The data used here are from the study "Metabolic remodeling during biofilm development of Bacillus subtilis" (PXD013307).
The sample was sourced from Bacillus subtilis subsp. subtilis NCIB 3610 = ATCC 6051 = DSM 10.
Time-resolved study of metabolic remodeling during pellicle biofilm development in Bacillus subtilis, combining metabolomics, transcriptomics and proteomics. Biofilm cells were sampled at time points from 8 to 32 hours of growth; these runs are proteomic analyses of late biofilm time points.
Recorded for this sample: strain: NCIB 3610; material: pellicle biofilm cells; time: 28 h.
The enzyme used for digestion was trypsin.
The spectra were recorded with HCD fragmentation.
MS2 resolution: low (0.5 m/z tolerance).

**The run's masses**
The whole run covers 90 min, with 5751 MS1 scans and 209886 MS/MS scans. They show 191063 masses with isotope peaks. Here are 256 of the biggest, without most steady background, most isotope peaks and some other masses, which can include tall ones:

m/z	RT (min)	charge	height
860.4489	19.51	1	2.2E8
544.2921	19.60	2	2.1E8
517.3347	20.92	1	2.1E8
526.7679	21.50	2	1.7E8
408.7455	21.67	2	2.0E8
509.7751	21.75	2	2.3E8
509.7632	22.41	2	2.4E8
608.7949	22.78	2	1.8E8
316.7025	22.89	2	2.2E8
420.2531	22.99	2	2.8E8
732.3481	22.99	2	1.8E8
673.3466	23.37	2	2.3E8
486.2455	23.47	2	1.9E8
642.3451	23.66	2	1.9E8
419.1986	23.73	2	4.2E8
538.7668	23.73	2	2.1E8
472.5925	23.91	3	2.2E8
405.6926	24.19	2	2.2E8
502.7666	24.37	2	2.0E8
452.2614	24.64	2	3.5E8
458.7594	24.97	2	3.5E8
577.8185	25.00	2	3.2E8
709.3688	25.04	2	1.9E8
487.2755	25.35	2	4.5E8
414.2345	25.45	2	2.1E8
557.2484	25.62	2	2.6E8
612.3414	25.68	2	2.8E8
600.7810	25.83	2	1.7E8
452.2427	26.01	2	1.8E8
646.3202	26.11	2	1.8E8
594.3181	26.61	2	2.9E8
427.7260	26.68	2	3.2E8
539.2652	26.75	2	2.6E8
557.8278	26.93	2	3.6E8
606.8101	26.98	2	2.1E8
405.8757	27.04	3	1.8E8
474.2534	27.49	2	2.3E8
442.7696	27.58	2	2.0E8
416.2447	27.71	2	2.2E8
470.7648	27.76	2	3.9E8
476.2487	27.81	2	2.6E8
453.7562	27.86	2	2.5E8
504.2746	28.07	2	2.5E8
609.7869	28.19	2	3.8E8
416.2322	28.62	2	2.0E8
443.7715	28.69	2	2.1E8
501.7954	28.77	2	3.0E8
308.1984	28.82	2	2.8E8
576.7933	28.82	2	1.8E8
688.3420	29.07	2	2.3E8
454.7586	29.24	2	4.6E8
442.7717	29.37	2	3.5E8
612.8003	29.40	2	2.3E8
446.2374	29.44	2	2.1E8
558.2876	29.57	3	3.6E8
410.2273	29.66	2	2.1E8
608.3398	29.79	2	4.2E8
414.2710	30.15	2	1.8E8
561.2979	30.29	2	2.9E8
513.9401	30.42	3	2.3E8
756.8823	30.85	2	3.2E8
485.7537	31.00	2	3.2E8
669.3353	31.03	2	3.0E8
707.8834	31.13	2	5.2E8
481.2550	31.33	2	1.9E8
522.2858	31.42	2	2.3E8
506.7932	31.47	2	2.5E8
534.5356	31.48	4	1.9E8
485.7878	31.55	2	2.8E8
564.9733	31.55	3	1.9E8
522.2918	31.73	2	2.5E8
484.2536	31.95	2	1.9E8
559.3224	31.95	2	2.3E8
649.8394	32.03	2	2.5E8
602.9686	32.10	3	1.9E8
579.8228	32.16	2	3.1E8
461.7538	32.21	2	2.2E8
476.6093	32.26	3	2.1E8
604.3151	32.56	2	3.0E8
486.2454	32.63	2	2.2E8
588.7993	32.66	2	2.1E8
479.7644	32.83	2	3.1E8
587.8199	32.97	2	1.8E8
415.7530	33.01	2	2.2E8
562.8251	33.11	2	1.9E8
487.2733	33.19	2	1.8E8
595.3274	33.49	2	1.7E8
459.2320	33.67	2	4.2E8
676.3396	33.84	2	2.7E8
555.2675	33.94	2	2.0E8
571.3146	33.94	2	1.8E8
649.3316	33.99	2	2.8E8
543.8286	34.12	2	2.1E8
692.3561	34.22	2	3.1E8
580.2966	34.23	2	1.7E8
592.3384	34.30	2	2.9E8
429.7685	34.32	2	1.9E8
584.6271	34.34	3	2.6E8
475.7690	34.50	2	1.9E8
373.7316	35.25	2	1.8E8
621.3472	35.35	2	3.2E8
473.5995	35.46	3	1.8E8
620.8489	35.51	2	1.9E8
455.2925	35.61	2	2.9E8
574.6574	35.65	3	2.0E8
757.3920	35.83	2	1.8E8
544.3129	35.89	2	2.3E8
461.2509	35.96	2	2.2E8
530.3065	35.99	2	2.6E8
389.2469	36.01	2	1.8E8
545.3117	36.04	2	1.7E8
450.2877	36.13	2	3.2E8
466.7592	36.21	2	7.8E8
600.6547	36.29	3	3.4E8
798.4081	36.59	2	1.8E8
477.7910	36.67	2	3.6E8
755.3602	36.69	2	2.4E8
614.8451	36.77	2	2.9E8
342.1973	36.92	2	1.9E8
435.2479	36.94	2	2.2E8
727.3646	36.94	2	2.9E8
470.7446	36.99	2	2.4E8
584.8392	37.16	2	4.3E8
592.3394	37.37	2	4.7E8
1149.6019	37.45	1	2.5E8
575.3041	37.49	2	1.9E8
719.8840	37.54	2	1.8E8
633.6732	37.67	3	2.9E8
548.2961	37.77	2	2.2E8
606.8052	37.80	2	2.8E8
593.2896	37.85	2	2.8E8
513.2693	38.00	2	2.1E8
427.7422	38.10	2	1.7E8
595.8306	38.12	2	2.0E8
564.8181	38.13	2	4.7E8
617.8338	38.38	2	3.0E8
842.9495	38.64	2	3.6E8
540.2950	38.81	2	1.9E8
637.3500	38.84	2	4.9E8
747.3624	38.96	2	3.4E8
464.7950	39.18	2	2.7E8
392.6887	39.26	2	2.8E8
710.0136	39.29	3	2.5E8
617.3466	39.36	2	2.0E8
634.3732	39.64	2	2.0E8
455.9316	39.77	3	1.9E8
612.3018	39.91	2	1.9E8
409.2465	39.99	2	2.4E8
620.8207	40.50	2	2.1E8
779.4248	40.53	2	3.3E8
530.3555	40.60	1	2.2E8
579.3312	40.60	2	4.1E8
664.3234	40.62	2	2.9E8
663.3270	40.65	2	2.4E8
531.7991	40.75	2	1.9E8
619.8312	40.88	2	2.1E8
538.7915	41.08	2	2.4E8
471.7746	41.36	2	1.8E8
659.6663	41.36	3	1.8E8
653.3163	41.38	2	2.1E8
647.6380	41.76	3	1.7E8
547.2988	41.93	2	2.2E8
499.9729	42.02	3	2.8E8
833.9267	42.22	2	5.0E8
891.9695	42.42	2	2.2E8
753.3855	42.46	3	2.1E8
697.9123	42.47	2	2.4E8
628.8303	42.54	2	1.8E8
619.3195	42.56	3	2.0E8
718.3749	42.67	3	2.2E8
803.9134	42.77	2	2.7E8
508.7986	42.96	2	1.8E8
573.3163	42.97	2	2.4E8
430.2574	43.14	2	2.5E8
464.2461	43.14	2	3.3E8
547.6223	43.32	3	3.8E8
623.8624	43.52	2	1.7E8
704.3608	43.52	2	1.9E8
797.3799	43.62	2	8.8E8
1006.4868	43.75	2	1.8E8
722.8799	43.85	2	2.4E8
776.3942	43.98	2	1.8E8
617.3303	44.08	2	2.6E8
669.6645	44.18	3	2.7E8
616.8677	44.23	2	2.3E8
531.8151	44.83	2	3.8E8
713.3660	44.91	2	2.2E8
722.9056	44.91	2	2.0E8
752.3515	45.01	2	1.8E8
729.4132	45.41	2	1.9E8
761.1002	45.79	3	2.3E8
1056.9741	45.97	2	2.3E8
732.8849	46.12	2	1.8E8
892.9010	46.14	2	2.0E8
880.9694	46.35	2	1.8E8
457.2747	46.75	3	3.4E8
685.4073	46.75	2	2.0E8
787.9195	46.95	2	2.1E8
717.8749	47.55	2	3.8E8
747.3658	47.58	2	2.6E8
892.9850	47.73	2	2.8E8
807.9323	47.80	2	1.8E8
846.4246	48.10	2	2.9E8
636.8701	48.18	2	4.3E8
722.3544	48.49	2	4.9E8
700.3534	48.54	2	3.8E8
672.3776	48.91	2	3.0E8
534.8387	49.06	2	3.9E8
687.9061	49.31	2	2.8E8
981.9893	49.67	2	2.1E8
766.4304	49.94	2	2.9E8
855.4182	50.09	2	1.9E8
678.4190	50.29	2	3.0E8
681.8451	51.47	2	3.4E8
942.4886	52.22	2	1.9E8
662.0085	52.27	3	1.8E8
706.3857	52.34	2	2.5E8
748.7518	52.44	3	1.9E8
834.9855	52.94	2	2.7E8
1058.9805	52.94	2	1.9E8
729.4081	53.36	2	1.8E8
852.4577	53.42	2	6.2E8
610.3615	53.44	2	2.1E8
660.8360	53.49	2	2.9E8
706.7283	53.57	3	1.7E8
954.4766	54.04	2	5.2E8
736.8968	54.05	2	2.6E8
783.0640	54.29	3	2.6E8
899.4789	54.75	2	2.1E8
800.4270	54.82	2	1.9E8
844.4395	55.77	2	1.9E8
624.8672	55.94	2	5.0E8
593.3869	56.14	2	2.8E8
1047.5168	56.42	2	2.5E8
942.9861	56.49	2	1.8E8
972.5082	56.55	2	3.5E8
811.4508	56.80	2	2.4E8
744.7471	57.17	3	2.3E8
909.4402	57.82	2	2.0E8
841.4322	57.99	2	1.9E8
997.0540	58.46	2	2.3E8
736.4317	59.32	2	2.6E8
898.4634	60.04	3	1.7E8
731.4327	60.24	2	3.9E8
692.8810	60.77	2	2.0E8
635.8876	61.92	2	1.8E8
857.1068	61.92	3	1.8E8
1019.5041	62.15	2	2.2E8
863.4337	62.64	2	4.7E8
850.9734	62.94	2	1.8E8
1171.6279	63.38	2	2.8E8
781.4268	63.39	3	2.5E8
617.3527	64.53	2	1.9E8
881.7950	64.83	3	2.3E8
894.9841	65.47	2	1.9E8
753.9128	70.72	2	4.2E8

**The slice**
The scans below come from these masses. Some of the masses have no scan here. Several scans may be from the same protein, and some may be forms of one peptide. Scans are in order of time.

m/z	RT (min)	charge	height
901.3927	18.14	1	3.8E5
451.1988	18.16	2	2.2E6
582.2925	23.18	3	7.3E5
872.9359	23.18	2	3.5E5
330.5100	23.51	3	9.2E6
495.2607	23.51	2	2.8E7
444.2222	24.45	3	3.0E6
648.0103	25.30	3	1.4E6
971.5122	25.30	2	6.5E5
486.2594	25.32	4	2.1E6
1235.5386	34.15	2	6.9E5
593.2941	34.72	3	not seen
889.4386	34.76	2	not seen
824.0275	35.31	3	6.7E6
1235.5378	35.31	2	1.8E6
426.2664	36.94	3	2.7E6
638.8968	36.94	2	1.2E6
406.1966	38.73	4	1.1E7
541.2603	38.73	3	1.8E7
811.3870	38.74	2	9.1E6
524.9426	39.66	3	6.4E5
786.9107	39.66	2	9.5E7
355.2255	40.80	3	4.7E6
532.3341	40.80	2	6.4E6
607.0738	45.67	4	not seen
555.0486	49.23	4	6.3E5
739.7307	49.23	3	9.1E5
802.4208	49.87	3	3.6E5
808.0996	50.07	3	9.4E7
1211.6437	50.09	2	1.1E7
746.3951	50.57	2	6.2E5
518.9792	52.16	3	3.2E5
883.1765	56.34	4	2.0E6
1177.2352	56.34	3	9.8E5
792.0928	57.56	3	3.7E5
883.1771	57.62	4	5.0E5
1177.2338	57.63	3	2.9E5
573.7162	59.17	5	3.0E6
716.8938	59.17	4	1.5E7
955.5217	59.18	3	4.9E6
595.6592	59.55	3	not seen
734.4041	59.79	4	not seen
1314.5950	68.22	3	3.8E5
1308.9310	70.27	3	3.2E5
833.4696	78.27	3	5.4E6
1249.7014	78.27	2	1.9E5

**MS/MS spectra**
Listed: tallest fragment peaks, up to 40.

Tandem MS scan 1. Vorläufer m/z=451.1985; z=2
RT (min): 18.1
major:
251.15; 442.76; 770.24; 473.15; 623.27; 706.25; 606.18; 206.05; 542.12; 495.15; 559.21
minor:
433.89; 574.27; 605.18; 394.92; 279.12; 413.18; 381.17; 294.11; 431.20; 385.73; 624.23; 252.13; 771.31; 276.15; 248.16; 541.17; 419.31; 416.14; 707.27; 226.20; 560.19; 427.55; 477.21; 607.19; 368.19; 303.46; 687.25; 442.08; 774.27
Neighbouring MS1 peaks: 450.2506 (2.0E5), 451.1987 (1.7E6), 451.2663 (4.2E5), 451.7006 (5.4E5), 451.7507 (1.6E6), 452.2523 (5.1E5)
Top candidate: MFQNSM(+15.99)K [0.99]
Matched peaks:
248.16	y4++
251.15	a2
276.15	y2-H2O
279.12	b2
294.11	y2
381.17	y3
385.73	y6++
442.08	p-H2O++
477.21	y4-H2O
495.15	y4
623.27	y5
624.23	y5 M+1
770.24	y6
771.31	y6 M+1

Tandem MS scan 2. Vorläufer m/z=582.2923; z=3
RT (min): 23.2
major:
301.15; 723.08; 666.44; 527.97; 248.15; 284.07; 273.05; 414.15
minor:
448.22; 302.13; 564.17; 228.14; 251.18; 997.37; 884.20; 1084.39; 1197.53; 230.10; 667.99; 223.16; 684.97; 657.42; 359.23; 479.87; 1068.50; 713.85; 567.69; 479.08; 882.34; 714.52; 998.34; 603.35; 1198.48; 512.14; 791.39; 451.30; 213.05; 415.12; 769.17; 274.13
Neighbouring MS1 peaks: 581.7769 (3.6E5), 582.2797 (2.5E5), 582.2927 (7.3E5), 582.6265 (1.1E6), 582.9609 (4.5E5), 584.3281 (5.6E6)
Top candidate: YHLGANRELQDAETK [0.99]
Matched peaks:
230.10	y2-H2O
248.15	y2
273.05	a2
301.15	b2
359.23	y3-H2O
414.15	b3
415.12	b3 M+1
448.22	y4
527.97	b9++
657.42	y12-H2O++
666.44	y12++
684.97	b12++
713.85	y13-H2O++
723.08	y13++

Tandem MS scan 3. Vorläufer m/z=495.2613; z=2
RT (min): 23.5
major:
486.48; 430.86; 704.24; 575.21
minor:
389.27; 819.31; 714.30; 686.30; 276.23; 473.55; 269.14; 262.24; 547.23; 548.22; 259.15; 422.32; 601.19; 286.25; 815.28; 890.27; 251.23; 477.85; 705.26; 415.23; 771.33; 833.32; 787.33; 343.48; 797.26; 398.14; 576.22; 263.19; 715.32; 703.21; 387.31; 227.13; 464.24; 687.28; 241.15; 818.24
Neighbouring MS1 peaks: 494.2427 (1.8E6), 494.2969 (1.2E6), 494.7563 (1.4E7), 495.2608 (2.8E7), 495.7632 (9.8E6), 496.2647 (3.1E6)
Top candidate: EREWLTR [0.99]
Matched peaks:
259.15	y2-NH3
269.14	b2-NH3
276.23	y2
286.25	b2
387.31	a3
389.27	y3
398.14	b3-NH3
415.23	b3
430.86	y6++
486.48	p-H2O++
575.21	y4
576.22	y4 M+1
601.19	b4
686.30	y5-H2O or a5
704.24	y5
705.26	y5 M+1
714.30	b5
715.32	b5 M+1
787.33	a6
797.26	b6-H2O
815.28	b6

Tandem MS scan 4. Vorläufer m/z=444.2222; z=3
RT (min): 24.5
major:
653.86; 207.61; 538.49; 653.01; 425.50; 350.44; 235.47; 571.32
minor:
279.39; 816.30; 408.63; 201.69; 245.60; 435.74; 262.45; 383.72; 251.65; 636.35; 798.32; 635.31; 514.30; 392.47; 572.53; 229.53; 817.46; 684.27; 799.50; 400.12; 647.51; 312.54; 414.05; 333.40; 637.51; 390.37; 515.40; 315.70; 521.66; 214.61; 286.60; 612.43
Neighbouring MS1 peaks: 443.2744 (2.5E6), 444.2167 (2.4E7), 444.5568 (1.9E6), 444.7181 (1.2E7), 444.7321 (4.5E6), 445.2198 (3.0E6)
Top candidate: SGTTSVNIGMAHR [0.90]
Matched peaks:
514.30	y4
571.32	y5
647.51	b7
684.27	y6
798.32	y7

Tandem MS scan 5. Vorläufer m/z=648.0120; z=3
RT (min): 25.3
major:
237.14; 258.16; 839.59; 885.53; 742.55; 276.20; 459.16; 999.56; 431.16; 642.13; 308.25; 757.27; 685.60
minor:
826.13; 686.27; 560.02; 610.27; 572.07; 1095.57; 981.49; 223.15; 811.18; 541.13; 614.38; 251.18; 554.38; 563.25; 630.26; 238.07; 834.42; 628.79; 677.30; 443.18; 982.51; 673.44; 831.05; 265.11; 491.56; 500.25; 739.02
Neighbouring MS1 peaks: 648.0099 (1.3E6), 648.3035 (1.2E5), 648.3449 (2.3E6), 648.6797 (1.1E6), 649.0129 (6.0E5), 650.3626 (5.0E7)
Top candidate: TYGHLNASVNPLRKDEK [0.99]
Matched peaks:
237.14	a2
265.11	b2
276.20	y2
431.16	a4
459.16	b4
500.25	y8++
560.02	y15+++
614.38	y16+++
628.79	y11++
642.13	p-H2O+++
686.27	b6
742.55	y13++
757.27	b7
811.18	y14++
834.42	b15++
839.59	y15++
885.53	y7
981.49	y8-H2O
982.51	y8-H2O M+1
999.56	y8

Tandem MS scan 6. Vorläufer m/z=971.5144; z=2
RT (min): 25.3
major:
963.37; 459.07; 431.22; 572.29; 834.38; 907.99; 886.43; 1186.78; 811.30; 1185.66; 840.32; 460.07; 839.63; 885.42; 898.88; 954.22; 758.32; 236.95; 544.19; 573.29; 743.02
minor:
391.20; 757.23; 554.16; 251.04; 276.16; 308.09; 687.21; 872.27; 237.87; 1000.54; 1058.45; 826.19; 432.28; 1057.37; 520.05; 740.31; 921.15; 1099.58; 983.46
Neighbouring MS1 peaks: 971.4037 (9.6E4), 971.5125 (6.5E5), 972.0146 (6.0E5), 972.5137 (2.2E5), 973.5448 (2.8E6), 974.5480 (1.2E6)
Same neutral mass as scan 5, at another charge and at about the same time. Shared peaks include that scan's b4, b7, y2, y7, y14++ and y15++.
Top candidate: TYGHLNASVNPLRKDEK [0.99]
Matched peaks:
236.95	a2
276.16	y2
391.20	y3
431.22	a4
459.07	b4
460.07	b4 M+1
544.19	a5
554.16	b5-H2O
572.29	b5
573.29	b5 M+1
740.31	b7-NH3
757.23	b7
811.30	y14++
839.63	y15++
885.42	y7
921.15	y16++
963.37	p-NH3++
1057.37	b10
1185.66	y10

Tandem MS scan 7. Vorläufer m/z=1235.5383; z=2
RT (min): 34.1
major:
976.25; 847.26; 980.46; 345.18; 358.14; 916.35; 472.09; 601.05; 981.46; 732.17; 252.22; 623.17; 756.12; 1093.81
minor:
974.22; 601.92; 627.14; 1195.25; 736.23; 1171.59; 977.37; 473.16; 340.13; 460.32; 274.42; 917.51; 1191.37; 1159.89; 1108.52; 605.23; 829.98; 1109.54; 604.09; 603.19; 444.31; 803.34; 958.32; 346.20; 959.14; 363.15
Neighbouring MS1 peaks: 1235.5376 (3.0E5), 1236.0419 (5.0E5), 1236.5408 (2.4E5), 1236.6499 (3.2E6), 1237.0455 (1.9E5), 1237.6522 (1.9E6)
Top candidate: YGHNEMDEPSTTQPM(+15.99)LYDAVR [0.99]
Matched peaks:
340.13	b3-H2O
345.18	y3
358.14	b3
460.32	y4
472.09	b4
473.16	b4 M+1
601.05	b5
601.92	b5 M+1
605.23	y5-H2O or y10++
623.17	y5
732.17	b6
736.23	y6
803.34	y14-H2O++
847.26	b7
958.32	b8-H2O
976.25	b8
977.37	b8 M+1
980.46	y8
981.46	y8 M+1
1108.52	y9

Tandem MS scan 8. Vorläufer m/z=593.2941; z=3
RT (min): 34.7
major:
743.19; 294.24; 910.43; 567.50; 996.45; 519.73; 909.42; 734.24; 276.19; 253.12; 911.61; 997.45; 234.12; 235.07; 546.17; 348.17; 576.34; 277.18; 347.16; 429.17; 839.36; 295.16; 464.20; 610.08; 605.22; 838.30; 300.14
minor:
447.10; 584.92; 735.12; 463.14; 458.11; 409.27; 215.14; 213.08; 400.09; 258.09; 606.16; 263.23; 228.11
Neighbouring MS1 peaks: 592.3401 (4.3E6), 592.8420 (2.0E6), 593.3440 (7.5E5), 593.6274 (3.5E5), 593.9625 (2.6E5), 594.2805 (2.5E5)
Top candidate: RTISFEFDHVHDFK [0.99]
Matched peaks:
258.09	b2
276.19	y2-H2O
294.24	y2
409.27	y3
458.11	b4
546.17	y4
567.50	b9++
605.22	b5
734.24	b6
735.12	b6 M+1
743.19	b12++
996.45	b8
997.45	b8 M+1

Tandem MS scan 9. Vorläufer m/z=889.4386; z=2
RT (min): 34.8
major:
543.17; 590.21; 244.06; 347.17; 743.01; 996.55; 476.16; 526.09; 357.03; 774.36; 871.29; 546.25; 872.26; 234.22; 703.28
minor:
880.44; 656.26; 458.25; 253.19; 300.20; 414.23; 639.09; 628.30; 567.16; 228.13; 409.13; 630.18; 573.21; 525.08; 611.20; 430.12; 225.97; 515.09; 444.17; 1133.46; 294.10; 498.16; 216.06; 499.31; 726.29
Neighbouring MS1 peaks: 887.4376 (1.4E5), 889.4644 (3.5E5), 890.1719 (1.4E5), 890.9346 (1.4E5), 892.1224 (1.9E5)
Same neutral mass as scan 8, in a different charge state and at about the same time. The peaks in common include that scan's b4, b8, b12++, y2, y3 and y4.
Top candidate: RTISFEFDHVHDFK [0.90]
Matched peaks:
294.10	y2
409.13	y3
430.12	a4
458.25	b4
546.25	y4
628.30	y5-NH3
743.01	b12++
996.55	b8
1133.46	b9

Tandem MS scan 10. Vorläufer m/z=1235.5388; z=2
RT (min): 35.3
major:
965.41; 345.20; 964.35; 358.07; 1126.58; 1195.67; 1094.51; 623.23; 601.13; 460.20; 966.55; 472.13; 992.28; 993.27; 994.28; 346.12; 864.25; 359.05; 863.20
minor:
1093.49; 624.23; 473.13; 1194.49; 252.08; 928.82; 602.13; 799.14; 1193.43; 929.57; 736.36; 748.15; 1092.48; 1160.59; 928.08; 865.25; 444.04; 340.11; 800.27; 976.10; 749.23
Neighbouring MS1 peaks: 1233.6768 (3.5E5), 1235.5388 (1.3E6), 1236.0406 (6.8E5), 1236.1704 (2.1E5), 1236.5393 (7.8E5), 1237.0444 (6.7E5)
Same precursor as scan 7. A modification may sit on another residue here, which would move the fragments between the two sites. Recurring here: that scan's b3, b4, b5, y3, y4, y5 and y6.
Top candidate: YGHNEM(+15.99)DEPSTTQPMLYDAVR [0.99]
Matched peaks:
340.11	b3-H2O
345.20	y3
358.07	b3
359.05	b3 M+1
444.04	a4
460.20	y4
472.13	b4
601.13	b5
602.13	b5 M+1
623.23	y5
624.23	y5 M+1
736.36	y6
748.15	b6
863.20	b7
964.35	y8
992.28	b8
1092.48	y9
1193.43	y10

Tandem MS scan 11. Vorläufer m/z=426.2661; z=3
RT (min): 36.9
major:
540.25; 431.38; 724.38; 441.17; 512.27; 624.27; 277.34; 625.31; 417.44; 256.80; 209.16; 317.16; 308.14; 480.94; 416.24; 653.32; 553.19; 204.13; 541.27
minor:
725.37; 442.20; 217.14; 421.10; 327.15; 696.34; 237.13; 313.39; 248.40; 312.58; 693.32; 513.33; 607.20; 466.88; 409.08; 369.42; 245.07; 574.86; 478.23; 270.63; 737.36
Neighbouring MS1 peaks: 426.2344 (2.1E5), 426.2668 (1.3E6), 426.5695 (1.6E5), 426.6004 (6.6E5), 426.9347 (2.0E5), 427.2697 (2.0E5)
Top candidate: GRLNVLAHVLGK [0.99]
Matched peaks:
204.13	y2
270.63	b5++
277.34	y5++
312.58	y6++
317.16	y3
327.15	b3 or b6++
369.42	y7++
416.24	y4
431.38	b8++
441.17	b4
442.20	b4 M+1
480.94	b9++
540.25	b5
541.27	b5 M+1
553.19	y5
624.27	y6
653.32	b6
724.38	b7
725.37	b7 M+1
737.36	y7

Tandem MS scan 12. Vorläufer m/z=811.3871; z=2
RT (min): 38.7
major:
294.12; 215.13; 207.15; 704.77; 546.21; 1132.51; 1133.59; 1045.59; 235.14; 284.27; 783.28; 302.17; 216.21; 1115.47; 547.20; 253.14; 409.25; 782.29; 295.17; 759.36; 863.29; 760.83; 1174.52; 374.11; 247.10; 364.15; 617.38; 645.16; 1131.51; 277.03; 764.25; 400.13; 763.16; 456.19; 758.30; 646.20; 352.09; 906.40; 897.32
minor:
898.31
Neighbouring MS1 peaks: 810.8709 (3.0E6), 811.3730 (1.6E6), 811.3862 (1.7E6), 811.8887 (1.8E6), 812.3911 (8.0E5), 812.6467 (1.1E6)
Against scan 8, this peptide measures about 156.10 Da lighter. Recurring here: that scan's y2, y3 and y4. Moved by the same mass: scan 8's b4 to 302.17 (b3 here).
Top candidate: TISFEFDHVHDFK [0.99]
Matched peaks:
215.13	b2
277.03	y2-NH3
294.12	y2
302.17	b3
409.25	y3
546.21	y4
645.16	y5
704.77	y11++
760.83	y12++
782.29	y6
897.32	y7

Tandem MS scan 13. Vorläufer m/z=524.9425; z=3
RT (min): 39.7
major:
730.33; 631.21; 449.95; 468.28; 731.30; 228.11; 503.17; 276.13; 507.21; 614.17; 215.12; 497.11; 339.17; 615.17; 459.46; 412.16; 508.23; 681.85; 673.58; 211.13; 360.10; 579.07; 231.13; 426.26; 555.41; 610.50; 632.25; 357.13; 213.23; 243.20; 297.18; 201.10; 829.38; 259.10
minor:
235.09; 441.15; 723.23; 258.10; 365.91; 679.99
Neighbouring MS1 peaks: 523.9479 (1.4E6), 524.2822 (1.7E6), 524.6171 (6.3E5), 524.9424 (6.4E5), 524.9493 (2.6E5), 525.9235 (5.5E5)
Top candidate: EGVVTEEVVQNIEK [0.90]
Matched peaks:
258.10	a3 or y2-H2O
276.13	y2
357.13	a4
503.17	y4
631.21	y5
632.25	y5 M+1
730.33	y6
731.30	y6 M+1
829.38	y7

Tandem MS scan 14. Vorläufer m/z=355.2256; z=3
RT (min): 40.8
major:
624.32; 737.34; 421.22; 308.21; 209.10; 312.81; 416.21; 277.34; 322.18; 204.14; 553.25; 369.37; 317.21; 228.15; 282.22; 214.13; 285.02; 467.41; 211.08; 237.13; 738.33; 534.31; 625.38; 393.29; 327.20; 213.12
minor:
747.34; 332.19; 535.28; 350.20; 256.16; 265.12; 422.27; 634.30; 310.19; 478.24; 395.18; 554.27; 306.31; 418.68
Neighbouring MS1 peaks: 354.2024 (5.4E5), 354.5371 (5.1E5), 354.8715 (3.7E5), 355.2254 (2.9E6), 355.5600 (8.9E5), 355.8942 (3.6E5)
Compared with scan 11, this peptide measures about 213.12 Da lighter. Recurring here: that scan's y3, y4, y5, y5++, y6, y6++, y7 and y7++. Shifted by that mass: scan 11's b4 to 228.15 (b2 here), b5 to 327.20 (b3 here).
Top candidate: LNVLAHVLGK [0.99]
Matched peaks:
204.14	y2
209.10	y6+++ or y4++
211.08	b2-NH3
228.15	b2
256.16	b5++
277.34	y5++
310.19	b3-NH3
312.81	y6++
317.21	y3
327.20	b3
369.37	y7++
416.21	y4
418.68	y8++
553.25	y5
554.27	y5 M+1
624.32	y6
625.38	y6 M+1
737.34	y7
738.33	y7 M+1
747.34	b7

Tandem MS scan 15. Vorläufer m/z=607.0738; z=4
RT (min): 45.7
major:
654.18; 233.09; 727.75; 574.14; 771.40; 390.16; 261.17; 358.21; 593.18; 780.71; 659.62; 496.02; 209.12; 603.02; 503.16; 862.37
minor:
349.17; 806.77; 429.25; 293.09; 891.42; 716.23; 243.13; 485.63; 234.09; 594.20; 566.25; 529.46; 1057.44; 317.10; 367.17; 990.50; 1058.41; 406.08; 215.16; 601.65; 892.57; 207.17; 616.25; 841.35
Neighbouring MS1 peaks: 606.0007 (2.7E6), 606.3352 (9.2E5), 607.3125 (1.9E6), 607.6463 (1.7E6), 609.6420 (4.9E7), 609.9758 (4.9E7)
Top candidate: AHVLGKPYEIIFSEFQHAPNK [0.99]
Matched peaks:
209.12	b2
215.16	y4++
243.13	y2-H2O
261.17	y2
358.21	y3
429.25	y4
566.25	y5
659.62	y11++
716.23	y12++
771.40	y13-H2O++
780.71	y13++
841.35	y7
862.37	y14++
1057.44	y9

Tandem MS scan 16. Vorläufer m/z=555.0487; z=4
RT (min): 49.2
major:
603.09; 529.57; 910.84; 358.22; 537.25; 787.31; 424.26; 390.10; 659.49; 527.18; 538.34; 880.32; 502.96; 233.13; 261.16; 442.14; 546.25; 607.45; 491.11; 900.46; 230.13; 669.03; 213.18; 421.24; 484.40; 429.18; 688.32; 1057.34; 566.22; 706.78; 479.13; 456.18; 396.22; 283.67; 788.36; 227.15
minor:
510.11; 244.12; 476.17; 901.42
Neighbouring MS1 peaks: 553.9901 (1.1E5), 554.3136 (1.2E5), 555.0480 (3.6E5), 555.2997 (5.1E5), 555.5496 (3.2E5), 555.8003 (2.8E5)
Relative to scan 15, the neutral mass is about 208.10 Da lighter. The peaks in common include scan 15's y2, y3, y4, y5 and y11++.
Top candidate: VLGKPYEIIFSEFQHAPNK [0.99]
Matched peaks:
213.18	b2
244.12	y2-NH3
261.16	y2
283.67	y5++
358.22	y3
421.24	y7++
429.18	y4
529.57	y9++
566.22	y5
603.09	y10++
607.45	y15+++
659.49	y11++
669.03	y17+++
706.78	y18+++ or y12-H2O++
787.31	b7
788.36	b7 M+1
900.46	b8
901.42	b8 M+1
910.84	y15++

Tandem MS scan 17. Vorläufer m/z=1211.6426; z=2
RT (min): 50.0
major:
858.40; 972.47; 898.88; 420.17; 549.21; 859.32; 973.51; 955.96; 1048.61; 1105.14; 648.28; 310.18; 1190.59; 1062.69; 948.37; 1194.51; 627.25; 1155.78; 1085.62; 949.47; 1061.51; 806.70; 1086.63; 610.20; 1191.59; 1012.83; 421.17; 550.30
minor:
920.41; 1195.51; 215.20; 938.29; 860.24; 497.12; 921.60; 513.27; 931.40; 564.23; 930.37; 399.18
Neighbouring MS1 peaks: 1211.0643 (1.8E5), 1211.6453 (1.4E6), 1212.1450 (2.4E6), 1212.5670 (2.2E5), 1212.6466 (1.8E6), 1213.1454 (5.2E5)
Top candidate: ITLANNPSHLEFINPIVEGSTR [0.99]
Matched peaks:
215.20	b2
310.18	b3-H2O
399.18	b4
420.17	y4
421.17	y4 M+1
513.27	b5
549.21	y5
550.30	y5 M+1
610.20	b6-NH3
627.25	b6
648.28	y6
806.70	y14++
858.40	y8
859.32	y8 M+1
898.88	y16++
920.41	a9
930.37	b9-H2O
931.40	b9-NH3
948.37	b9
955.96	y17++
972.47	y9
973.51	y9 M+1
1061.51	b10
1085.62	y10
1086.63	y10 M+1
1190.59	b11
1191.59	b11 M+1

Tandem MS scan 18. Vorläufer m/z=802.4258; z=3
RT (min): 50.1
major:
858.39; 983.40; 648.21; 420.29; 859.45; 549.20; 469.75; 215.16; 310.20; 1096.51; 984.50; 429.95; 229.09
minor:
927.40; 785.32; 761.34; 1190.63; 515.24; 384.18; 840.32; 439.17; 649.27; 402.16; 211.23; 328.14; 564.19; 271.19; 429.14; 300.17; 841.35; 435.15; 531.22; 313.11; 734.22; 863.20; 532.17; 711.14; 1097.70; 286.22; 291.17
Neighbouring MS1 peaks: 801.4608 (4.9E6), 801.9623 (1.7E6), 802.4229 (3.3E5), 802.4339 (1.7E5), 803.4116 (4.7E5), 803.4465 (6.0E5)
Top candidate: ITLANNPSHLEFIN(-17.03)PIVEGSTR [0.30]
Matched peaks:
215.16	b2
300.17	a3
310.20	b3-H2O
328.14	b3
402.16	y4-H2O
420.29	y4
429.95	y8++
531.22	y5-H2O or b10++
549.20	y5
648.21	y6
649.27	y6 M+1
761.34	y7
840.32	y8-H2O
858.39	y8
859.45	y8 M+1
1096.51	y20++
1190.63	b11

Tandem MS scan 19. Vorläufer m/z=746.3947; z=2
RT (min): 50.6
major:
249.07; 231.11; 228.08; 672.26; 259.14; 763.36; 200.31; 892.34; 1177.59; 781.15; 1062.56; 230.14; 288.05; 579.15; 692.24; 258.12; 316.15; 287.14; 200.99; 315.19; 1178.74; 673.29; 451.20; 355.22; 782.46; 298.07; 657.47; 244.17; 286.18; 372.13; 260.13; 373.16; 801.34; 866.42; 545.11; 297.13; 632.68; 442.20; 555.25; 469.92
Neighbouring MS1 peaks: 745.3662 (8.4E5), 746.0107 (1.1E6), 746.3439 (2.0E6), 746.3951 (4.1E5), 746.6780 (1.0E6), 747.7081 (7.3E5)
Top candidate: NISN(+0.98)GLEAIQYLR [0.40]
Matched peaks:
200.31	a2
228.08	b2
287.14	a3
288.05	y2
297.13	b3-H2O
298.07	b3-NH3
315.19	b3
451.20	y3
469.92	b5-NH3
579.15	y4
632.68	y11++
692.24	y5
763.36	y6
782.46	b8-H2O
892.34	y7
1062.56	y9
1177.59	y10
1178.74	y10 M+1

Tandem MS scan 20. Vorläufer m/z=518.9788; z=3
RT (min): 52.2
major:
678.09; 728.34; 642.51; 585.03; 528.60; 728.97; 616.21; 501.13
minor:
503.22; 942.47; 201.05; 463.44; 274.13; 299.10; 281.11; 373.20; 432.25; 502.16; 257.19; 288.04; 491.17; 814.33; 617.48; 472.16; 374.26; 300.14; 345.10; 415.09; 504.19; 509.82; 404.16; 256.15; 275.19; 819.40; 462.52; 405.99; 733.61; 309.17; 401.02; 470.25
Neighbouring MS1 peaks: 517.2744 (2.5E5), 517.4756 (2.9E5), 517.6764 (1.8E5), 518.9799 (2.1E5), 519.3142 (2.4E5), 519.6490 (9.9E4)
Top candidate: VTADLIQK(+70.04)IASAVR [0.70]
Matched peaks:
201.05	b2
256.15	y2-H2O
257.19	y2-NH3
274.13	y2
345.10	y3
415.09	y4-NH3
432.25	y4
470.25	b8++
472.16	y8++ or a5
503.22	y5
504.19	y5 M+1
528.60	y9++
585.03	y10++
616.21	y6
642.51	y11++
678.09	y12++
728.34	y13++
814.33	y7
942.47	y8

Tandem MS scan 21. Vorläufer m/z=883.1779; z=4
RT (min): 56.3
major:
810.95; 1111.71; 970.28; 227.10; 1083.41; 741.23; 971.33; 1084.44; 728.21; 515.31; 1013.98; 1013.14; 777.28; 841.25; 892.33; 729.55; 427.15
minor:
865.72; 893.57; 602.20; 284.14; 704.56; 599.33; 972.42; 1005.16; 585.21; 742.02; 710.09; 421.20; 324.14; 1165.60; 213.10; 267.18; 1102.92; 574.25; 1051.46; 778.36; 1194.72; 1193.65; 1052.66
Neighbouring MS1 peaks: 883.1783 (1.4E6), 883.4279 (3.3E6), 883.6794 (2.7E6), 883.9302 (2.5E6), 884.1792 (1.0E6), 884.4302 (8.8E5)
Top candidate: EHTAC(+57.02)EIELPEPVSNGFPDVDTSIDFDVLRK [0.99]
Matched peaks:
421.20	b7++
515.31	y4
704.56	y12++
710.09	b6-H2O
728.21	b6
741.23	y20+++
777.28	y6
778.36	y6 M+1
841.25	b7
892.33	y7
970.28	b8
971.33	b8 M+1
1013.14	y18++
1083.41	b9
1084.44	b9 M+1
1111.71	b20++
1193.65	y10

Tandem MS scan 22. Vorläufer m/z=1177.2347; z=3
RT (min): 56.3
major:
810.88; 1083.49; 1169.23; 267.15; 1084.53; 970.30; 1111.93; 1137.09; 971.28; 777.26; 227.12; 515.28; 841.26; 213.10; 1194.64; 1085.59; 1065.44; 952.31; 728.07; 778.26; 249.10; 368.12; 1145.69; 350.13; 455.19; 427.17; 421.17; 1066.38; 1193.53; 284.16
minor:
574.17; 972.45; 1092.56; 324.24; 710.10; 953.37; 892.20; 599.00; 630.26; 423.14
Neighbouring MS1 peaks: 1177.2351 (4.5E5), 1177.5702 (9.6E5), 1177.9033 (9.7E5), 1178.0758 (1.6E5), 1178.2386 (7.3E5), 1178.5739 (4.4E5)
The same neutral mass as scan 21, at another charge and at about the same time. Shared peaks include scan 21's b7, b8, b9, b20++, y4, y6, y7 and y10.
Top candidate: EHTAC(+57.02)EIELPEPVSNGFPDVDTSIDFDVLRK [0.99]
Matched peaks:
249.10	b2-H2O
267.15	b2
350.13	b3-H2O
368.12	b3
421.17	b7++ or b4-H2O
515.28	y4
599.00	b5
630.26	y5
710.10	b6-H2O
728.07	b6
777.26	y6
778.26	y6 M+1
841.26	b7
892.20	y7
952.31	b8-H2O
953.37	b8-H2O M+1
970.30	b8
971.28	b8 M+1
1065.44	b9-H2O
1066.38	b9-H2O M+1
1083.49	b9
1084.53	b9 M+1
1092.56	y9
1111.93	b20++
1169.23	b21++
1193.53	y10

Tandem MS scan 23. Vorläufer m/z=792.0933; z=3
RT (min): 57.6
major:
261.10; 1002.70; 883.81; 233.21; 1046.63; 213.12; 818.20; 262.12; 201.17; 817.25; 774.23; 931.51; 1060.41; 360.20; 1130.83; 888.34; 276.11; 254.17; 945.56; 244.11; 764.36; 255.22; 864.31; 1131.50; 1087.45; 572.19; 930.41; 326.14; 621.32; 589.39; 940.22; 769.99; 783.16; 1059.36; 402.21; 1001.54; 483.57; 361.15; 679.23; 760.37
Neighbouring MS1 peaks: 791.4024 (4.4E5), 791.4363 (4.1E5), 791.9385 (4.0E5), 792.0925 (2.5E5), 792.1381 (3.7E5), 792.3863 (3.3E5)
Top candidate: LSAVLERLTEVEGFEQFLHR at M+1 [0.50]
Matched peaks:
201.17	b2
213.12	y3++
244.11	a3
254.17	b3-H2O
572.19	y4
764.36	b14-NH3++ or b14-H2O++
945.56	y15++
1087.45	y18++
1130.83	y19++

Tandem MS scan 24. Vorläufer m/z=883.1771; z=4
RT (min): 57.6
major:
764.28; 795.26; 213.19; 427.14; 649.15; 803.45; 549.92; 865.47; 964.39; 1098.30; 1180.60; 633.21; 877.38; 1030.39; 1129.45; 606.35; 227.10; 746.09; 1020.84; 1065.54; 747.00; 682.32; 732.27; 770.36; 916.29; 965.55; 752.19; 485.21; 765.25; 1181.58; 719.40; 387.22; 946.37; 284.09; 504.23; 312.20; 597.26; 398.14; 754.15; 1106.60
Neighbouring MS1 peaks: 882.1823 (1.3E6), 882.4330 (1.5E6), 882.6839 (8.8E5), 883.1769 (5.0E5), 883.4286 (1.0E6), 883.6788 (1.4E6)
Top candidate: KEHTAC(+57.02)EIELPEPVSNGFPDVDTSIDFDVLR [0.90]
Matched peaks:
284.09	b5++
387.22	y3
485.21	b8++ or y4-NH3
549.92	b9++
606.35	b10++
649.15	y5
719.40	b12++
764.28	y6
765.25	y6 M+1
877.38	y7
946.37	b17++ or y8-H2O
964.39	y8
965.55	y8 M+1
1065.54	y9
1098.30	b9
1180.60	y10
1181.58	y10 M+1

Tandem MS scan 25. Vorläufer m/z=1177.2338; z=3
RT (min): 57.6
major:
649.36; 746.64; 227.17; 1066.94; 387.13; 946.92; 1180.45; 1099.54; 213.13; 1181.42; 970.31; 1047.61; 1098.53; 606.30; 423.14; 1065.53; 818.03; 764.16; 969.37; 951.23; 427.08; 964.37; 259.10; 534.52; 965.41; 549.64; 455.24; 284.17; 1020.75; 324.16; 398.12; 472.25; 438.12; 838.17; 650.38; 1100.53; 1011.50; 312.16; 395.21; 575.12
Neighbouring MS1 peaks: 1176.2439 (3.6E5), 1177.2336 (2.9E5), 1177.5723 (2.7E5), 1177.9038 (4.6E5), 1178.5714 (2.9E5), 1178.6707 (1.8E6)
The same neutral mass as scan 24, at another charge and at about the same time. Shared peaks include that scan's b9++, b10++, y3, y5, y6, y8, y9 and y10.
Top candidate: KEHTAC(+57.02)EIELPEPVSNGFPDVDTSIDFDVLR [0.90]
Matched peaks:
284.17	b5++
387.13	y3
395.21	b3
549.64	b9++
606.30	b10++
649.36	y5
650.38	y5 M+1
764.16	y6
838.17	b7-H2O
946.92	b17++
964.37	y8
969.37	b8
1065.53	y9
1098.53	b9
1180.45	y10
1181.42	y10 M+1

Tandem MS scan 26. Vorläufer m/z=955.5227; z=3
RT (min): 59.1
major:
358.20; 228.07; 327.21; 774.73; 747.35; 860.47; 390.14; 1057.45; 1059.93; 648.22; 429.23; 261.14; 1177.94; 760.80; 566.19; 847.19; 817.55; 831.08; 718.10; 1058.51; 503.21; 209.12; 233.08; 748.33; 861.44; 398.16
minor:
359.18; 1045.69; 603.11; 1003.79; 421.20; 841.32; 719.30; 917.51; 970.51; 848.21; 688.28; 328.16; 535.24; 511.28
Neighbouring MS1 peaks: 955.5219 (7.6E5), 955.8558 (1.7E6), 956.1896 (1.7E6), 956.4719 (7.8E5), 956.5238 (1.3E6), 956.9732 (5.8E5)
Relative to scan 15, the neutral mass is about 439.28 Da heavier. The peaks in common include scan 15's y2, y3, y4, y5, y7 and y9. Shifted by that mass: scan 15's b2 to 648.22 (b6 here).
Top candidate: LNVLAHVLGKPYEIIFSEFQHAPNK [0.99]
Matched peaks:
228.07	b2
261.14	y2
327.21	b3
358.20	y3
359.18	y3 M+1
421.20	y7++
429.23	y4
511.28	b5
566.19	y5
648.22	b6
718.10	b13++
747.35	b7
748.33	b7 M+1
774.73	b14++
831.08	b15++
841.32	y7
860.47	b8
861.44	b8 M+1
917.51	b9
970.51	y8
1045.69	b10
1057.45	y9
1058.51	y9 M+1
1059.93	y18++
1177.94	y20++

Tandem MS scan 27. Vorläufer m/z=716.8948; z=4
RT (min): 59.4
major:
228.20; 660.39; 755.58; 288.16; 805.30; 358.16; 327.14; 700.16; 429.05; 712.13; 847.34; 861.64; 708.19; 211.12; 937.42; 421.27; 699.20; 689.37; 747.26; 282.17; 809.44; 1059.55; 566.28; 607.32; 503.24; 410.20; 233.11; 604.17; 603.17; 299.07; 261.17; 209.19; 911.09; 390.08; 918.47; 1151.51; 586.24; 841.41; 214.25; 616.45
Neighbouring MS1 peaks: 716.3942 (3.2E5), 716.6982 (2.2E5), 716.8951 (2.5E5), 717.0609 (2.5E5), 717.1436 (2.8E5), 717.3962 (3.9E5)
Same neutral mass as scan 26, in a different charge state and at about the same time. Recurring here: that scan's b7, y2, y3, y4, y5, y7, y7++ and y18++.
Top candidate: LNVLAHVLGKPYEIIFSEFQHAPNK [0.99]
Matched peaks:
228.20	b2
261.17	y2
299.07	a3
327.14	b3
358.16	y3
421.27	y7++
429.05	y4
566.28	y5
603.17	y10++ or b16+++
607.32	y15+++
747.26	b7
809.44	y21+++
841.41	y7
861.64	y14++
1059.55	y18++

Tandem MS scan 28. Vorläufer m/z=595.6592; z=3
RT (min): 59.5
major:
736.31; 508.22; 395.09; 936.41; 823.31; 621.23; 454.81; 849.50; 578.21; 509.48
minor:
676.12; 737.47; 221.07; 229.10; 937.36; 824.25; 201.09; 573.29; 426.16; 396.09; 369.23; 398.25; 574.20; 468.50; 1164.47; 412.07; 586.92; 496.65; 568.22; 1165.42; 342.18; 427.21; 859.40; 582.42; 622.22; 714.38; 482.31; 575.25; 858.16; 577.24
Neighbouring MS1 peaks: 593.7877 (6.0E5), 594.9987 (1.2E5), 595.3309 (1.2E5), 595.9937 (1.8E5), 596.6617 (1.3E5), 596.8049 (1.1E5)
Top candidate: TFNK(+70.04)DFLIDLIGYR [0.75]
Matched peaks:
221.07	a2
395.09	y3
396.09	y3 M+1
412.07	b6++
508.22	y4
621.23	y5
622.22	y5 M+1
676.12	b5
736.31	y6
737.47	y6 M+1
823.31	b6
824.25	b6 M+1
849.50	y7
936.41	b7
937.36	b7 M+1
1164.47	b9
1165.42	b9 M+1

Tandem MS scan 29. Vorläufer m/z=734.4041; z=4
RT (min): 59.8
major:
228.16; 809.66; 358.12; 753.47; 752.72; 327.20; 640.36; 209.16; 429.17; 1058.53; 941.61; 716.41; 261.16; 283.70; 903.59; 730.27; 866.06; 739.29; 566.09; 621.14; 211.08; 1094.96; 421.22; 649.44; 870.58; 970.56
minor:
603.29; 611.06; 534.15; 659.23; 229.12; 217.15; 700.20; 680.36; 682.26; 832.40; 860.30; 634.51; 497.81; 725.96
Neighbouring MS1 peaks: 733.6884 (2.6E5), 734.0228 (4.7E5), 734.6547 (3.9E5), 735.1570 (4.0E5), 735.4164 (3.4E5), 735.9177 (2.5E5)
Compared with scan 27, this peptide measures about 70.04 Da heavier. The peaks in common include scan 27's b2, b3, y2, y3, y4 and y7++. Shifted by that mass, divided by the ion's charge: that scan's y18++ to 1094.96.
Top candidate: LNVLAHVLGK(+70.04)PYEIIFSEFQHAPNK [0.60]
Matched peaks:
211.08	b2-NH3
228.16	b2
261.16	y2
283.70	y5++
327.20	b3
358.12	y3
421.22	y7++
429.17	y4
659.23	y11++
752.72	b13++
809.66	b14++
866.06	b15++
970.56	y8
1094.96	y18++

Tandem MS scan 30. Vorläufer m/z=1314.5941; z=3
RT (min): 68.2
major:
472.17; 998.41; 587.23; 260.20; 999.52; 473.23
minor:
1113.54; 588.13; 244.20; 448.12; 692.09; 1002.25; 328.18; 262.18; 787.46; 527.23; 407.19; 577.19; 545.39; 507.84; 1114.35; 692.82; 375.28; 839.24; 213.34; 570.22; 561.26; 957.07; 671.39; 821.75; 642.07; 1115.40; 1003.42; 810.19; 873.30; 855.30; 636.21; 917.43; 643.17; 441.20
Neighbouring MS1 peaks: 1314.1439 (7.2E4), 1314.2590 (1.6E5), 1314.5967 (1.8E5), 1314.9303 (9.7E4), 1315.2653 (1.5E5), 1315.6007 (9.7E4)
Top candidate: M(+15.99)NWEDFYGPNLGYALELYDQYTQDPNSIDPDLK at M+1 [0.75]; else M(+15.99)NWEDFYGPNLGYALELYDQYTQDPDSIDPDLK [0.15]
Matched peaks (top candidate):
260.20	y2
262.18	b2
375.28	y3
448.12	b3
472.17	y4
473.23	y4 M+1
570.22	y5-NH3
577.19	b4
587.23	y5
588.13	y5 M+1
692.09	b5
787.46	y7
839.24	b6
998.41	y9
999.52	y9 M+1
1002.25	b7
1003.42	b7 M+1
1113.54	y10
1114.35	y10 M+1

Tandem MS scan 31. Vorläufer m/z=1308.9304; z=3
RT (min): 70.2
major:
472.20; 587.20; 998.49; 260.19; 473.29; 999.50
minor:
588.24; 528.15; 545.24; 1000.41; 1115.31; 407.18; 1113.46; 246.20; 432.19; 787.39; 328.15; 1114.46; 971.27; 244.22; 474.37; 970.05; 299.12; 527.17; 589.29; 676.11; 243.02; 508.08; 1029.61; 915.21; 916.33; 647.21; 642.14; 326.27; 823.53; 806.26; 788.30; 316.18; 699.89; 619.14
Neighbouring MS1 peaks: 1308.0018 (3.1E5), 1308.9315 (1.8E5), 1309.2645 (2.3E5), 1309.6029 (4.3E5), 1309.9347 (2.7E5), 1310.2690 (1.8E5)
Top candidate: MNWEDFYGPNLGYALELYDQYTQDPNSIDPDLK [0.90]
Matched peaks:
246.20	b2
260.19	y2
432.19	b3
472.20	y4
473.29	y4 M+1
587.20	y5
588.24	y5 M+1
676.11	b5
787.39	y7
806.26	b6-NH3
998.49	y9
999.50	y9 M+1
1113.46	y10
1114.46	y10 M+1

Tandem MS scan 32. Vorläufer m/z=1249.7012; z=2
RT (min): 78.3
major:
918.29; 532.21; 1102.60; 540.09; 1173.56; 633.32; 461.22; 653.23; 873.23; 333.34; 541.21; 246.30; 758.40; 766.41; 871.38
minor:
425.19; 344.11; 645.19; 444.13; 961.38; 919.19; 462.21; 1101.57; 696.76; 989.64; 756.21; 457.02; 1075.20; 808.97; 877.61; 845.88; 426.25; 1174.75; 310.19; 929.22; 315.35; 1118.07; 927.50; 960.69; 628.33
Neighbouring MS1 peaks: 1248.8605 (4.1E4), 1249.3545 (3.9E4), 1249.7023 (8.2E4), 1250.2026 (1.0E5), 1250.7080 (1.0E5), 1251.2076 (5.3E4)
Top candidate: RFSIEGLDALVPVLDDIIAQSVK [0.99]
Matched peaks:
246.30	y2
333.34	y3
444.13	y4-NH3
461.22	y4
462.21	y4 M+1
532.21	y5
628.33	y6-NH3
633.32	b5
645.19	y6
758.40	y7
873.23	y8
918.29	b8
919.19	b8 M+1
927.50	b17++
961.38	a9
989.64	b9
1101.57	y10
1102.60	b10

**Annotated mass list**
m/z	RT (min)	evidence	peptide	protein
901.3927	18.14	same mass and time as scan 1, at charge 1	MFQNSM(+15.99)K	odhA
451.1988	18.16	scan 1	MFQNSM(+15.99)K	odhA
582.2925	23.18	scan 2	YHLGANRELQDAETK	odhA
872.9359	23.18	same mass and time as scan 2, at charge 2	YHLGANRELQDAETK	odhA
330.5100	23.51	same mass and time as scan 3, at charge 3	EREWLTR	odhA
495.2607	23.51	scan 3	EREWLTR	odhA
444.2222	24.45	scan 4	SGTTSVNIGMAHR	odhA
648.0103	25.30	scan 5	TYGHLNASVNPLRKDEK	odhA
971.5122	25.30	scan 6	TYGHLNASVNPLRKDEK	odhA
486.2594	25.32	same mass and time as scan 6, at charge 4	TYGHLNASVNPLRKDEK	odhA
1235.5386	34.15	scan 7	YGHNEMDEPSTTQPM(+15.99)LYDAVR	odhA
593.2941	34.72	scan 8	RTISFEFDHVHDFK	odhA
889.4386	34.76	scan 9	RTISFEFDHVHDFK	odhA
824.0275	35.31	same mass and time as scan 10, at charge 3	YGHNEM(+15.99)DEPSTTQPMLYDAVR	odhA
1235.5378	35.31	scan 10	YGHNEM(+15.99)DEPSTTQPMLYDAVR	odhA
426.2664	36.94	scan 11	GRLNVLAHVLGK	odhA
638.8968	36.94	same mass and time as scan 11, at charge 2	GRLNVLAHVLGK	odhA
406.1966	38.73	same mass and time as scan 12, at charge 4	TISFEFDHVHDFK	odhA
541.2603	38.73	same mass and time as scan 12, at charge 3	TISFEFDHVHDFK	odhA
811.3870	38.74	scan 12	TISFEFDHVHDFK	odhA
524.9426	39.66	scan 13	EGVVTEEVVQNIEK	odhA
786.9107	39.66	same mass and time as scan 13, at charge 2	EGVVTEEVVQNIEK	odhA
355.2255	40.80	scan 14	LNVLAHVLGK	odhA
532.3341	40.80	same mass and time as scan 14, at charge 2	LNVLAHVLGK	odhA
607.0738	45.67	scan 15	AHVLGKPYEIIFSEFQHAPNK	odhA
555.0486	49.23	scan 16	VLGKPYEIIFSEFQHAPNK	odhA
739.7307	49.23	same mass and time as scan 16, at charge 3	VLGKPYEIIFSEFQHAPNK	odhA
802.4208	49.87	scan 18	ITLANNPSHLEFIN(-17.03)PIVEGSTR (only a guess)	odhA, if the peptide is right
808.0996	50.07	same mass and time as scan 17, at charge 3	ITLANNPSHLEFINPIVEGSTR	odhA
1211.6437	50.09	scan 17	ITLANNPSHLEFINPIVEGSTR	odhA
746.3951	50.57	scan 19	NISN(+0.98)GLEAIQYLR (only a guess)	odhA, if the peptide is right
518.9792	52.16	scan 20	VTADLIQK(+70.04)IASAVR (uncertain)	odhA, if the peptide is right
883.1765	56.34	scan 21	EHTAC(+57.02)EIELPEPVSNGFPDVDTSIDFDVLRK	odhA
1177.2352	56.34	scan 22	EHTAC(+57.02)EIELPEPVSNGFPDVDTSIDFDVLRK	odhA
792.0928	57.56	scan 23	LSAVLERLTEVEGFEQFLHR at M+1 (uncertain)	odhA, if the peptide is right
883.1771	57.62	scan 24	KEHTAC(+57.02)EIELPEPVSNGFPDVDTSIDFDVLR	odhA
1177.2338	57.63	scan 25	KEHTAC(+57.02)EIELPEPVSNGFPDVDTSIDFDVLR	odhA
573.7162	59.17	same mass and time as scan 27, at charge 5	LNVLAHVLGKPYEIIFSEFQHAPNK	odhA
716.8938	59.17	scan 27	LNVLAHVLGKPYEIIFSEFQHAPNK	odhA
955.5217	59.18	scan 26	LNVLAHVLGKPYEIIFSEFQHAPNK	odhA
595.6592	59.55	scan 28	TFNK(+70.04)DFLIDLIGYR (uncertain)	odhA, if the peptide is right
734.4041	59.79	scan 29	LNVLAHVLGK(+70.04)PYEIIFSEFQHAPNK (uncertain)	odhA, if the peptide is right
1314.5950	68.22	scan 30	M(+15.99)NWEDFYGPNLGYALELYDQYTQDPNSIDPDLK at M+1 (uncertain)	odhA, if the peptide is right
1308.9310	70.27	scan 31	MNWEDFYGPNLGYALELYDQYTQDPNSIDPDLK	odhA
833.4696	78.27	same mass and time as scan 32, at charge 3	RFSIEGLDALVPVLDDIIAQSVK	odhA
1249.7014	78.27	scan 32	RFSIEGLDALVPVLDDIIAQSVK	odhA

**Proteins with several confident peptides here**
- Scans 1, 2, 3, 4, 5, 6, 7, 8, 9, 10, 11, 12, 13, 14, 15, 16, 17, 21, 22, 24, 25, 26, 27, 31 and 32: 19 peptides of 2-oxoglutarate dehydrogenase E1 component (odhA, P23129). These scans cover residues 1-7, 10-42, 87-103, 152-172, 214-276, 297-311, 315-336, 463-483, 499-512 and 529-560 of its 944 residues. Scans 18, 19, 20, 23, 28, 29 and 30 may belong here too.